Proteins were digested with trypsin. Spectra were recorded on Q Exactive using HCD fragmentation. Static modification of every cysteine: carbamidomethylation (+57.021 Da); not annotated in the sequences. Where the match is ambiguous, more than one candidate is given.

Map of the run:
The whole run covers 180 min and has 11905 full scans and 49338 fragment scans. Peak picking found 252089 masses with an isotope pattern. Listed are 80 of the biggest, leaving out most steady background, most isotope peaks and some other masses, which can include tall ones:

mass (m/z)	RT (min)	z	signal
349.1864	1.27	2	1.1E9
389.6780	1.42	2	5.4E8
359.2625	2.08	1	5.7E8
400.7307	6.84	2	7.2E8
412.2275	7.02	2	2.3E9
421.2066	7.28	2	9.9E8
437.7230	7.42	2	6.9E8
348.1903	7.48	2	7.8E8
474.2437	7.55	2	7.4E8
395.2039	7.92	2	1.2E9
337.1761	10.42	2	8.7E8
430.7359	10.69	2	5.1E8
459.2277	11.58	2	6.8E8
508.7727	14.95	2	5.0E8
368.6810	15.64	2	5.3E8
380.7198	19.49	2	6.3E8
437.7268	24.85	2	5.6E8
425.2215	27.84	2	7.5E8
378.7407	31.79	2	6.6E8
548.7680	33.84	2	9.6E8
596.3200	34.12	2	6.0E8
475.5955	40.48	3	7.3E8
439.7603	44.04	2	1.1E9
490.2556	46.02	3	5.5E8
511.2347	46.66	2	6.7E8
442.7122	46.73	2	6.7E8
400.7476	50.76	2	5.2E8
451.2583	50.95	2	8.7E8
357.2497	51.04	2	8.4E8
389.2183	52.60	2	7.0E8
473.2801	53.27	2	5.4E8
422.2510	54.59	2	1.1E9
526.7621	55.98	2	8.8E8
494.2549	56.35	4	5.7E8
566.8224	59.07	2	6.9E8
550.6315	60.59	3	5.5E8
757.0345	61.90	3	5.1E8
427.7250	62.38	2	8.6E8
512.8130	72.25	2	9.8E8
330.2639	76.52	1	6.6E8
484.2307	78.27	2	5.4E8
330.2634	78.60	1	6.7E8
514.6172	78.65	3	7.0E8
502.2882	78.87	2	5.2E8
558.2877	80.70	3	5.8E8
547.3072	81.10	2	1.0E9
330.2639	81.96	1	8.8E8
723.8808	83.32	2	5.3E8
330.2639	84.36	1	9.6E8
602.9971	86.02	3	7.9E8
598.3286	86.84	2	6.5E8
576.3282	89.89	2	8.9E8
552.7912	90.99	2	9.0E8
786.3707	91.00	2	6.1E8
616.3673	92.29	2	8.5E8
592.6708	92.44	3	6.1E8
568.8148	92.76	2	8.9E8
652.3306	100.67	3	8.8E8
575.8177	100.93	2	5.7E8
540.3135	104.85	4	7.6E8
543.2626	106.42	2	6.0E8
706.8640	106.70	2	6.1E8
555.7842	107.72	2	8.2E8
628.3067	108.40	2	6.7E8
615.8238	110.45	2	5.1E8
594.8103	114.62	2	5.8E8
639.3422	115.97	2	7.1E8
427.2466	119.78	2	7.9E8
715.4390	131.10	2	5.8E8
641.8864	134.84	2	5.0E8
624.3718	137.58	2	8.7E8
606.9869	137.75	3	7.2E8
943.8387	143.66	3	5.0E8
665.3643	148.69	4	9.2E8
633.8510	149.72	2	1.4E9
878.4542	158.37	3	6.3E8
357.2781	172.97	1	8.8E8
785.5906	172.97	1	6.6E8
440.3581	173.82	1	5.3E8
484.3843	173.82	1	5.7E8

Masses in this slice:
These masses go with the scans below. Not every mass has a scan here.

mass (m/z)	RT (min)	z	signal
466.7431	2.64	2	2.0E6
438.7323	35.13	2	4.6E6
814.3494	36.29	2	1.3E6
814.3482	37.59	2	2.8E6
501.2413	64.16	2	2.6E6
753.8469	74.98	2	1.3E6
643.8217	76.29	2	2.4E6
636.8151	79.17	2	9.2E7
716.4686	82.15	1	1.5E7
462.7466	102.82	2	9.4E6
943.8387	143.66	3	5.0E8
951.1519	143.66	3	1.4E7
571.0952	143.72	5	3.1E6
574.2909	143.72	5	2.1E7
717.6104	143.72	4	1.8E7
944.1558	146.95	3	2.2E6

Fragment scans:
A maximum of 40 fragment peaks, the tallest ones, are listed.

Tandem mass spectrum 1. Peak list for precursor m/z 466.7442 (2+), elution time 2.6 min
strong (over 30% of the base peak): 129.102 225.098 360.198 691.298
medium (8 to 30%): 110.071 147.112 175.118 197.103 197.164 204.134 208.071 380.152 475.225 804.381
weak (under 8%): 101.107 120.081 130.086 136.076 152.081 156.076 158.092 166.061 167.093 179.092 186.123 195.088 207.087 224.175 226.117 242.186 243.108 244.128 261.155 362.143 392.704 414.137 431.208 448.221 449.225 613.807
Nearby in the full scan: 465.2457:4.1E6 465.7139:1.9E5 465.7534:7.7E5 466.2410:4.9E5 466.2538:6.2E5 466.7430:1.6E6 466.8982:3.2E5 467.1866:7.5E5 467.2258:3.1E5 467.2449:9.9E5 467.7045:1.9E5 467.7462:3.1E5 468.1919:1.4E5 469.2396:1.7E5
Call: KISEN(+0.98)GQR
P(correct): 99%
Peaks accounted for:
* 101.107 = a1
* 158.092 = y1-NH3
* 175.118 = y1
* 224.175 = b2-H2O
* 242.186 = b2
* 360.198 = y3
* 475.225 = y4
* 691.298 = y6
* 804.381 = y7

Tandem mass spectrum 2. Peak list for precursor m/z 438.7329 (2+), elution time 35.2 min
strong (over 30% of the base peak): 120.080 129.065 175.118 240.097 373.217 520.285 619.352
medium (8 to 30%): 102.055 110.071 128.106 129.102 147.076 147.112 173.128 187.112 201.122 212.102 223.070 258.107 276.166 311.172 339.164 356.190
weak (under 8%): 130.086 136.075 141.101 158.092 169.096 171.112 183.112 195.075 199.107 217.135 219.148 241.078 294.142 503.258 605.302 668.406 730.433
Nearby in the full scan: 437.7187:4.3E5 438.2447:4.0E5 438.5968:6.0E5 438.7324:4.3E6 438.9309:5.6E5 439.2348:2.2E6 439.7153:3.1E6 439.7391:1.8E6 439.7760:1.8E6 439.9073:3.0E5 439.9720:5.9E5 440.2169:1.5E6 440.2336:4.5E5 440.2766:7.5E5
Call: EQVFPTR
P(correct): 90%
Peaks accounted for:
* 102.055 = a1
* 120.080 = imm F
* 158.092 = y1-NH3
* 171.112 = PT-CO internal
* 175.118 = y1
* 199.107 = PT internal
* 240.097 = b2-H2O
* 241.078 = b2-NH3
* 258.107 = b2
* 276.166 = y2
* 339.164 = b3-H2O
* 356.190 = y3-NH3
* 373.217 = y3
* 503.258 = y4-NH3
* 520.285 = y4
* 619.352 = y5

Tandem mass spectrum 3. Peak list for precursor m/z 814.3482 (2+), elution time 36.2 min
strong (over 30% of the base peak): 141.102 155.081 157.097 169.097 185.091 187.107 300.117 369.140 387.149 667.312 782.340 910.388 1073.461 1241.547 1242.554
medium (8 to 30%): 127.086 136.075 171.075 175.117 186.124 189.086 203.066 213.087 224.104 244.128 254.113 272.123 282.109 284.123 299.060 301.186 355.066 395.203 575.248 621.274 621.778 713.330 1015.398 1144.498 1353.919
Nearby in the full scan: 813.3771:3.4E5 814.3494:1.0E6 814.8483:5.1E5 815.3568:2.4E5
Call: SPSDPAYQN(+0.98)GSQGYR
P(correct): 99%
Peaks accounted for:
* 136.075 = imm Y
* 141.102 = PA-CO internal
* 157.097 = a2
* 169.097 = PA internal
* 175.117 = y1
* 185.091 = b2
* 203.066 = SD internal
* 213.087 = DP internal
* 244.128 = a3
* 254.113 = b3-H2O
* 272.123 = b3
* 282.109 = PSD-H2O internal
* 284.123 = DPA internal
* 300.117 = PSD internal
* 369.140 = b4-H2O
* 387.149 = b4
* 395.203 = y3
* 621.274 = y11²⁺
* 621.778 = y11²⁺ M+1
* 667.312 = y6
* 782.340 = y7
* 910.388 = y8
* 1073.461 = y9
* 1144.498 = y10
* 1241.547 = y11
* 1242.554 = y11 M+1

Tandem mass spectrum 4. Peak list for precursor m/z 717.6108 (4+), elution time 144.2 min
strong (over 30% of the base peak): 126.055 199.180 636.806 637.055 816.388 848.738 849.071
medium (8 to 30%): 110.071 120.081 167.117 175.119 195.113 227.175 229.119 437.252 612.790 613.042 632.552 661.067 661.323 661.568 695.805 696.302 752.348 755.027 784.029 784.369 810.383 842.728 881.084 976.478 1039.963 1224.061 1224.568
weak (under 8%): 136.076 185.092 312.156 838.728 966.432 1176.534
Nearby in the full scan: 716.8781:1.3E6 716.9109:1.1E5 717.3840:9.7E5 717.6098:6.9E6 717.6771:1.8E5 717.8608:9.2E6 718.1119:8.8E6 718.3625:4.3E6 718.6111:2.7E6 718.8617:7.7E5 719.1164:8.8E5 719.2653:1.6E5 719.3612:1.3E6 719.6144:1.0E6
Call: LIPPPSALFGFSHLYGGVPGGQAEYVR with a potassium ion in place of a proton (+37.956 Da); the site is not settled
P(correct): 40%
Lower-ranked matches: another sequence or form 60%
Peaks accounted for:
* 110.071 = imm H
* 120.081 = imm F
* 136.076 = imm Y
* 167.117 = PP-CO internal
* 175.119 = y1
* 185.092 = PS internal
* 195.113 = PP internal
* 199.180 = a2
* 227.175 = b2
* 437.252 = y3
* 636.806 = y24⁴⁺
* 637.055 = y24⁴⁺ M+1
* 661.067 = y25⁴⁺
* 661.323 = y25⁴⁺ M+1
* 661.568 = y25⁴⁺ M+2
* 695.805 = y13²⁺
* 696.302 = y13²⁺ M+1
* 752.348 = y14²⁺
* 755.027 = y21³⁺
* 784.029 = y22³⁺
* 784.369 = y22³⁺ M+1
* 816.388 = y23³⁺
* 848.738 = y24³⁺
* 849.071 = y24³⁺ M+1
* 881.084 = y25³⁺
* 966.432 = y18²⁺
* 1039.963 = y19²⁺
* 1224.061 = y23²⁺
* 1224.568 = y23²⁺ M+1

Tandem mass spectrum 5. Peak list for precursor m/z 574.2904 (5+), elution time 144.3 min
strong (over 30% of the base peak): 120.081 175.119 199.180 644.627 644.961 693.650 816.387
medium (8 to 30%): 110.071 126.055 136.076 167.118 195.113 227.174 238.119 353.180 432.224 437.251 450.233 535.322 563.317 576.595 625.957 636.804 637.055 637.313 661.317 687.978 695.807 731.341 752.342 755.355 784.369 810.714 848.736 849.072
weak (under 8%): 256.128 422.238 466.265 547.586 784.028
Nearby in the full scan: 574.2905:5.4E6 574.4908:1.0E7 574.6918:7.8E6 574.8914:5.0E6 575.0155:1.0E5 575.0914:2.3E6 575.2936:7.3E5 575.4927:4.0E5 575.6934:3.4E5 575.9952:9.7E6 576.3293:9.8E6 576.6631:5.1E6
Call: LIPPPSALFGFSHLYGGVPGGQAEYVR plus a potassium ion in place of a proton (+37.956 Da), site not determined
P(correct): 90%
Peaks accounted for:
* 110.071 = imm H
* 120.081 = imm F
* 136.076 = imm Y
* 167.118 = PP-CO internal
* 175.119 = y1
* 195.113 = PP internal
* 199.180 = a2
* 227.174 = b2
* 238.119 = PSA-H2O internal
* 256.128 = PSA internal
* 353.180 = PPSA internal
* 437.251 = y3
* 450.233 = PPPSA internal
* 466.265 = PPSAL internal
* 547.586 = y15³⁺
* 563.317 = PPPSAL internal
* 576.595 = y16³⁺
* 644.627 = y18³⁺
* 644.961 = y18³⁺ M+1
* 693.650 = y19³⁺
* 695.807 = y13²⁺
* 731.341 = y20³⁺
* 752.342 = y14²⁺
* 784.028 = y22³⁺
* 784.369 = y22³⁺ M+1
* 816.387 = y23³⁺
* 848.736 = y24³⁺
* 849.072 = y24³⁺ M+1

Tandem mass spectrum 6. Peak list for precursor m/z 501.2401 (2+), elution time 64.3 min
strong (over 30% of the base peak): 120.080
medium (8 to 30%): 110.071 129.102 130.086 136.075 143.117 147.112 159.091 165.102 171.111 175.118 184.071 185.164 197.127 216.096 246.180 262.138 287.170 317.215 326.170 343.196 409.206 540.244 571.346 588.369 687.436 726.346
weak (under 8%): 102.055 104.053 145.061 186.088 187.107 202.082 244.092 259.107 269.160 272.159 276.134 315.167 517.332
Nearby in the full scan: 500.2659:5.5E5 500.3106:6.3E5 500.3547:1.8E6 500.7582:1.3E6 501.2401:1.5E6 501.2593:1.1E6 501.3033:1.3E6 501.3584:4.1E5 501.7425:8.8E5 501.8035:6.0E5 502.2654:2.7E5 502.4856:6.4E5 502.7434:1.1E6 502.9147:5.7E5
Call: FQSVMFDK
P(correct): 90%
Peaks accounted for:
* 104.053 = imm M
* 120.080 = imm F
* 129.102 = y1-H2O
* 130.086 = y1-NH3
* 147.112 = y1
* 259.107 = b2-NH3
* 262.138 = y2
* 276.134 = b2
* 315.167 = QSV internal
* 409.206 = y3
* 540.244 = y4
* 726.346 = y6

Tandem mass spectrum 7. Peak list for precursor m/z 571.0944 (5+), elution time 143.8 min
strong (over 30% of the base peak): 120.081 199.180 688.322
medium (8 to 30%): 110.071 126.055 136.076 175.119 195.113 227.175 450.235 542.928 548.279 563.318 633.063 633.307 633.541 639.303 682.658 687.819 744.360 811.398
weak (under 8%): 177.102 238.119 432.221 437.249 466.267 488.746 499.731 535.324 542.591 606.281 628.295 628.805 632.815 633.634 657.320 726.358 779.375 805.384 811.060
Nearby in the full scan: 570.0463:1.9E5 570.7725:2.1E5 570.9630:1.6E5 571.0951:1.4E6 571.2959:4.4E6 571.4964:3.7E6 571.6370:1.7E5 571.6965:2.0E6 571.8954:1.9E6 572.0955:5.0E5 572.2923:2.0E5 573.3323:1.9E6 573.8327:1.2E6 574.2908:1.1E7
Call: LIPPPSALFGFSHLYGGVPGGQAEYVR with a sodium ion in place of a proton (+21.982 Da) (unlocalised)
P(correct): 40%
Lower-ranked matches: another sequence or form 60%
Peaks accounted for:
* 110.071 = imm H
* 120.081 = imm F
* 136.076 = imm Y
* 175.119 = y1
* 195.113 = PP internal
* 199.180 = a2
* 227.175 = b2
* 437.249 = y3
* 450.235 = PPPSA internal
* 499.731 = y9²⁺
* 563.318 = PPPSAL internal
* 606.281 = y12²⁺
* 639.303 = y18³⁺
* 687.819 = y13²⁺
* 688.322 = y19³⁺
* 744.360 = y14²⁺
* 811.060 = y23³⁺
* 811.398 = y23³⁺ M+1

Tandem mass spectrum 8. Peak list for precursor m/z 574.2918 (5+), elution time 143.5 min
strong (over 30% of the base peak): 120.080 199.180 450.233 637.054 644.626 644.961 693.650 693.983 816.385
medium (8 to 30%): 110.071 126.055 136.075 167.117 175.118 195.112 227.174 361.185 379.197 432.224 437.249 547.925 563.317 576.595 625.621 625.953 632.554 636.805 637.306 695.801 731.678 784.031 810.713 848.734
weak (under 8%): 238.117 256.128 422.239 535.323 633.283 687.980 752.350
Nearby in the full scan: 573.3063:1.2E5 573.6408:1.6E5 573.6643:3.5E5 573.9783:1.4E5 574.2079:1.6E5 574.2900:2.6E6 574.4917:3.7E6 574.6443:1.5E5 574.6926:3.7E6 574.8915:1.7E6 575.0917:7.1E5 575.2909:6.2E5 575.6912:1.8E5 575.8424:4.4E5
Call: LIPPPSALFGFSHLYGGVPGGQAEYVR with a potassium ion in place of a proton (+37.956 Da); the site is not settled
P(correct): 40%
Lower-ranked matches: another sequence or form 60%
Peaks accounted for:
* 110.071 = imm H
* 120.080 = imm F
* 136.075 = imm Y
* 167.117 = PP-CO internal
* 175.118 = y1
* 195.112 = PP internal
* 199.180 = a2
* 227.174 = b2
* 238.117 = PSA-H2O internal
* 256.128 = PSA internal
* 379.197 = PPPS internal
* 437.249 = y3
* 450.233 = PPPSA internal
* 563.317 = PPPSAL internal
* 576.595 = y16³⁺
* 625.621 = y17³⁺
* 625.953 = y17³⁺ M+1
* 644.626 = y18³⁺
* 644.961 = y18³⁺ M+1
* 693.650 = y19³⁺
* 693.983 = y19³⁺ M+1
* 695.801 = y13²⁺
* 752.350 = y14²⁺
* 784.031 = y22³⁺
* 816.385 = y23³⁺
* 848.734 = y24³⁺

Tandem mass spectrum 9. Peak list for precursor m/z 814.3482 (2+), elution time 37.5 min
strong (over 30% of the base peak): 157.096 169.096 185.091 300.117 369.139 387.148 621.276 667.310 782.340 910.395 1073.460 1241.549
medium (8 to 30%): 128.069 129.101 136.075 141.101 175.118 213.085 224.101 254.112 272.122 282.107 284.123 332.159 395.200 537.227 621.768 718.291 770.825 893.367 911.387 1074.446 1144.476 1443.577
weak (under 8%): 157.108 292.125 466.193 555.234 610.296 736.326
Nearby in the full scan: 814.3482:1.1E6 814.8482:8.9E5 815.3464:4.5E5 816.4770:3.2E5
Same precursor as scan 3. Recurring here: scan 3's y3, y6, y7, y8, y9, y10, y11 and y11²⁺.
Call: SPSDPAYQN(+0.98)GSQGYR
P(correct): 99%
Peaks accounted for:
* 136.075 = imm Y
* 141.101 = PA-CO internal
* 157.096 = a2
* 157.108 = y1-H2O
* 169.096 = PA internal
* 175.118 = y1
* 185.091 = b2
* 213.085 = DP internal
* 254.112 = b3-H2O
* 272.122 = b3
* 282.107 = PSD-H2O internal
* 284.123 = DPA internal
* 292.125 = YQ internal
* 300.117 = PSD internal
* 332.159 = PAY internal
* 369.139 = b4-H2O
* 387.148 = b4
* 395.200 = y3
* 466.193 = b5-H2O
* 537.227 = y9²⁺
* 555.234 = b6
* 610.296 = y5
* 621.276 = y11²⁺
* 667.310 = y6
* 718.291 = b7
* 770.825 = y14²⁺
* 782.340 = y7
* 893.367 = y8-NH3
* 910.395 = y8
* 1073.460 = y9
* 1144.476 = y10
* 1241.549 = y11
* 1443.577 = y13

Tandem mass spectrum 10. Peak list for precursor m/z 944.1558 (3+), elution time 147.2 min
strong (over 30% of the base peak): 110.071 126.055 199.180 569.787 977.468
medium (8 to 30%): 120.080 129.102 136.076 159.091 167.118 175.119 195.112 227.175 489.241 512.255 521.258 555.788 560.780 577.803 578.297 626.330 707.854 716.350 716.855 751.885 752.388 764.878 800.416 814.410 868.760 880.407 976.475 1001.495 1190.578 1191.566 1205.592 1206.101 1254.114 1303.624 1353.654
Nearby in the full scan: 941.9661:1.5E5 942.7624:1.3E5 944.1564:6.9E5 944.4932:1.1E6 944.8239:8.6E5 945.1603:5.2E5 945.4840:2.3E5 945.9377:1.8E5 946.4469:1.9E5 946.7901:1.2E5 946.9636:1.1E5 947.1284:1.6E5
Call: LIPPPSALFGFSHLYGGVPGGQ(+0.98)AEYVR
P(correct): 80%
Lower-ranked matches: another sequence or form 20%
Peaks accounted for:
* 110.071 = imm H
* 120.080 = imm F
* 136.076 = imm Y
* 167.118 = PP-CO internal
* 175.119 = y1
* 195.112 = PP internal
* 199.180 = a2
* 227.175 = b2
* 489.241 = y9²⁺
* 880.407 = y8
* 977.468 = y9
* 1190.578 = y12
* 1205.592 = y23²⁺
* 1206.101 = y23²⁺ M+1
* 1254.114 = y24²⁺

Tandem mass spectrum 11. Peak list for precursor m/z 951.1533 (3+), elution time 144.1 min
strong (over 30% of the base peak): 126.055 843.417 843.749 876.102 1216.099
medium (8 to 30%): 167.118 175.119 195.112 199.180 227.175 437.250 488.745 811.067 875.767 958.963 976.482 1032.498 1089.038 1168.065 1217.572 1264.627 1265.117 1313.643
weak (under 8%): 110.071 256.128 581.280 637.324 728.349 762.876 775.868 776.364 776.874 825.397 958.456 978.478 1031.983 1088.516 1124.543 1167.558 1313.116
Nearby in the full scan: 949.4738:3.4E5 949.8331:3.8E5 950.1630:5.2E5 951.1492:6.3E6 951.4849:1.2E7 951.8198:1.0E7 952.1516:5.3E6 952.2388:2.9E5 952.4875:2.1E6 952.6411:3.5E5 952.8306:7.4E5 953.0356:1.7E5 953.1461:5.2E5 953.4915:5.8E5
Call: no peptide assigned

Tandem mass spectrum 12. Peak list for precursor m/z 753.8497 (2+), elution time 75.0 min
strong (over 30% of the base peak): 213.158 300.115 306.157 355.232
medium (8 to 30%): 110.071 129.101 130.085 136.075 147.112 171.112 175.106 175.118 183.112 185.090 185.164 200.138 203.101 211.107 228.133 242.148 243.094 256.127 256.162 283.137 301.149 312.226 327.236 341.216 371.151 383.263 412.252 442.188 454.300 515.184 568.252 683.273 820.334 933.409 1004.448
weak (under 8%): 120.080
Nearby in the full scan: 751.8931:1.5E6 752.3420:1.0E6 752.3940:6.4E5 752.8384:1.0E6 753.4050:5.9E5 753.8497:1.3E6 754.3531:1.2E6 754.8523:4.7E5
Call: TTATQALHDFDMR
P(correct): 99%
Peaks accounted for:
* 110.071 = imm H
* 120.080 = imm F
* 175.106 = a2
* 175.118 = y1
* 185.090 = b2-H2O
* 203.101 = b2
* 256.127 = b3-H2O
* 283.137 = ATQ-H2O internal
* 301.149 = ATQ internal
* 306.157 = y2
* 515.184 = HDFD internal
* 568.252 = y4
* 683.273 = y5
* 820.334 = y6
* 933.409 = y7
* 1004.448 = y8

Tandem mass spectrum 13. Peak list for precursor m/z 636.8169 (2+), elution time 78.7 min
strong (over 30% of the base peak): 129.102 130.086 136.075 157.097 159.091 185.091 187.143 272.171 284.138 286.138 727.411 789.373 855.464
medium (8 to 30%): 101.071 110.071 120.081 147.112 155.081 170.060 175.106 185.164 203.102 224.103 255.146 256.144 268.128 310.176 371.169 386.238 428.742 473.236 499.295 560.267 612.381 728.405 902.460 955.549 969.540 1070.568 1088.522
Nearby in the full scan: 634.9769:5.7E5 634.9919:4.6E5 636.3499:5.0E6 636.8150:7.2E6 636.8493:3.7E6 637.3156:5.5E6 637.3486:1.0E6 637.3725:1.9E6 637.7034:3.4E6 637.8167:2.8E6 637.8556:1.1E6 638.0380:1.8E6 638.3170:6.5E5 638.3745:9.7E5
Call: SPWLTQSYYK
P(correct): 99%
Peaks accounted for:
* 101.071 = imm Q
* 129.102 = y1-H2O
* 130.086 = y1-NH3
* 136.075 = imm Y
* 147.112 = y1
* 157.097 = a2
* 159.091 = imm W
* 185.091 = b2
* 256.144 = PW-CO internal
* 284.138 = PW internal
* 310.176 = y2
* 371.169 = b3
* 473.236 = y3
* 560.267 = y4
* 789.373 = y6
* 902.460 = y7
* 1088.522 = y8

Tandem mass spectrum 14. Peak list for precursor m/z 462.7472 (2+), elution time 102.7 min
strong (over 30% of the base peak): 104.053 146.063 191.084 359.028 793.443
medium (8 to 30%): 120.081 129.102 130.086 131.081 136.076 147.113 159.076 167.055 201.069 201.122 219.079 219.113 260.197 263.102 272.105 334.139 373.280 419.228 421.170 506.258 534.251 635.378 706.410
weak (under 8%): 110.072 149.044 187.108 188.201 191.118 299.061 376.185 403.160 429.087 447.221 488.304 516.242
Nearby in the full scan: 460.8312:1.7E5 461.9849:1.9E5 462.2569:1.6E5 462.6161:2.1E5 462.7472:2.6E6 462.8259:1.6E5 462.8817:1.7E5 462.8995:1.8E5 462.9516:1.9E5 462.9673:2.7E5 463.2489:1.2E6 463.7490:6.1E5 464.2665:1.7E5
Call: MSAFDILK
P(correct): 99%
Peaks accounted for:
* 104.053 = imm M
* 120.081 = imm F
* 129.102 = y1-H2O
* 130.086 = y1-NH3
* 131.081 = SA-CO internal
* 147.113 = y1
* 159.076 = SA internal
* 191.084 = a2
* 191.118 = AF-CO internal
* 201.069 = b2-H2O
* 219.079 = b2
* 219.113 = AF internal
* 260.197 = y2
* 263.102 = FD internal
* 272.105 = b3-H2O
* 334.139 = AFD internal
* 373.280 = y3
* 376.185 = FDI internal
* 421.170 = SAFD internal
* 447.221 = AFDI internal
* 488.304 = y4
* 635.378 = y5
* 706.410 = y6
* 793.443 = y7

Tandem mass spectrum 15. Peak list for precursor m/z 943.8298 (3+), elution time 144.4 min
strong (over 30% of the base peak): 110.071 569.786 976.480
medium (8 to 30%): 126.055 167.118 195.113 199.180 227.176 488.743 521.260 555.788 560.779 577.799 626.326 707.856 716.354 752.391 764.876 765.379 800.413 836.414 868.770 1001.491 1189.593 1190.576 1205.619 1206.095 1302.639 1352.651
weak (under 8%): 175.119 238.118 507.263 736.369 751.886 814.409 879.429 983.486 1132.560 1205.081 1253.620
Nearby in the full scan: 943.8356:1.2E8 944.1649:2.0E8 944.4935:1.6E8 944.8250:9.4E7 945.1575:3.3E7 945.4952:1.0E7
Call: LIPPPSALFGFSHLYGGVPGGQAEYVR
P(correct): 90%
Peaks accounted for:
* 110.071 = imm H
* 167.118 = PP-CO internal
* 175.119 = y1
* 195.113 = PP internal
* 199.180 = a2
* 227.176 = b2
* 488.743 = y9²⁺
* 765.379 = y6
* 836.414 = y16-H2O²⁺
* 879.429 = y8
* 976.480 = y9
* 1132.560 = y11
* 1189.593 = y12
* 1205.081 = y23²⁺
* 1253.620 = y24²⁺
* 1352.651 = y13

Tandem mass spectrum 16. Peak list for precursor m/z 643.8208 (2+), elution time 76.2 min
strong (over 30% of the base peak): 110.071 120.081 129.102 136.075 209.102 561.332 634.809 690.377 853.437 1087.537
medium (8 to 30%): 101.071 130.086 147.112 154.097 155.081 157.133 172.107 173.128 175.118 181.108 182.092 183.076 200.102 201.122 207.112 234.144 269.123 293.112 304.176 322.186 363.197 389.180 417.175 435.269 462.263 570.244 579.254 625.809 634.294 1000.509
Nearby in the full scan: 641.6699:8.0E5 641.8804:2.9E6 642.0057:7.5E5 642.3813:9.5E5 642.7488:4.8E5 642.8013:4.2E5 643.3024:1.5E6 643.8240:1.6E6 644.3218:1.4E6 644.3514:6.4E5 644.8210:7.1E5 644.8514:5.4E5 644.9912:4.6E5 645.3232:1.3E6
Call: QASFYEVVSTR
P(correct): 99%
Peaks accounted for:
* 101.071 = a1
* 120.081 = imm F
* 136.075 = imm Y
* 172.107 = a2
* 175.118 = y1
* 182.092 = b2-H2O
* 183.076 = b2-NH3
* 200.102 = b2
* 269.123 = b3-H2O
* 293.112 = YE internal
* 363.197 = y3
* 417.175 = b4-NH3
* 462.263 = y4
* 561.332 = y5
* 579.254 = b5-H2O
* 634.809 = prec-H2O²⁺
* 690.377 = y6
* 853.437 = y7
* 1000.509 = y8
* 1087.537 = y9

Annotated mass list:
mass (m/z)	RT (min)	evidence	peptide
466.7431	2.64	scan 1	KISEN(+0.98)GQR
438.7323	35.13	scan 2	EQVFPTR
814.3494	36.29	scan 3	SPSDPAYQN(+0.98)GSQGYR
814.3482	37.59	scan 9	SPSDPAYQN(+0.98)GSQGYR
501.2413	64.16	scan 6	FQSVMFDK
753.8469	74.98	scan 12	TTATQALHDFDMR
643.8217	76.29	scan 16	QASFYEVVSTR
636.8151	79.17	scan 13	SPWLTQSYYK
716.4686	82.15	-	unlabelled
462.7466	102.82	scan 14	MSAFDILK
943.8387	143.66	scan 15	LIPPPSALFGFSHLYGGVPGGQAEYVR
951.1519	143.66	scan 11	unlabelled
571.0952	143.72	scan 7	LIPPPSALFGFSHLYGGVPGGQAEYVR and a sodium ion in place of a proton (+21.982 Da), position not fixed by the fragments (only a guess)
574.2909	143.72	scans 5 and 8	LIPPPSALFGFSHLYGGVPGGQAEYVR, carrying a potassium ion in place of a proton (+37.956 Da) at an undetermined site
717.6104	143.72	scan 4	LIPPPSALFGFSHLYGGVPGGQAEYVR and a potassium ion in place of a proton (+37.956 Da), position not fixed by the fragments (only a guess)
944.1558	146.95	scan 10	LIPPPSALFGFSHLYGGVPGGQ(+0.98)AEYVR (uncertain)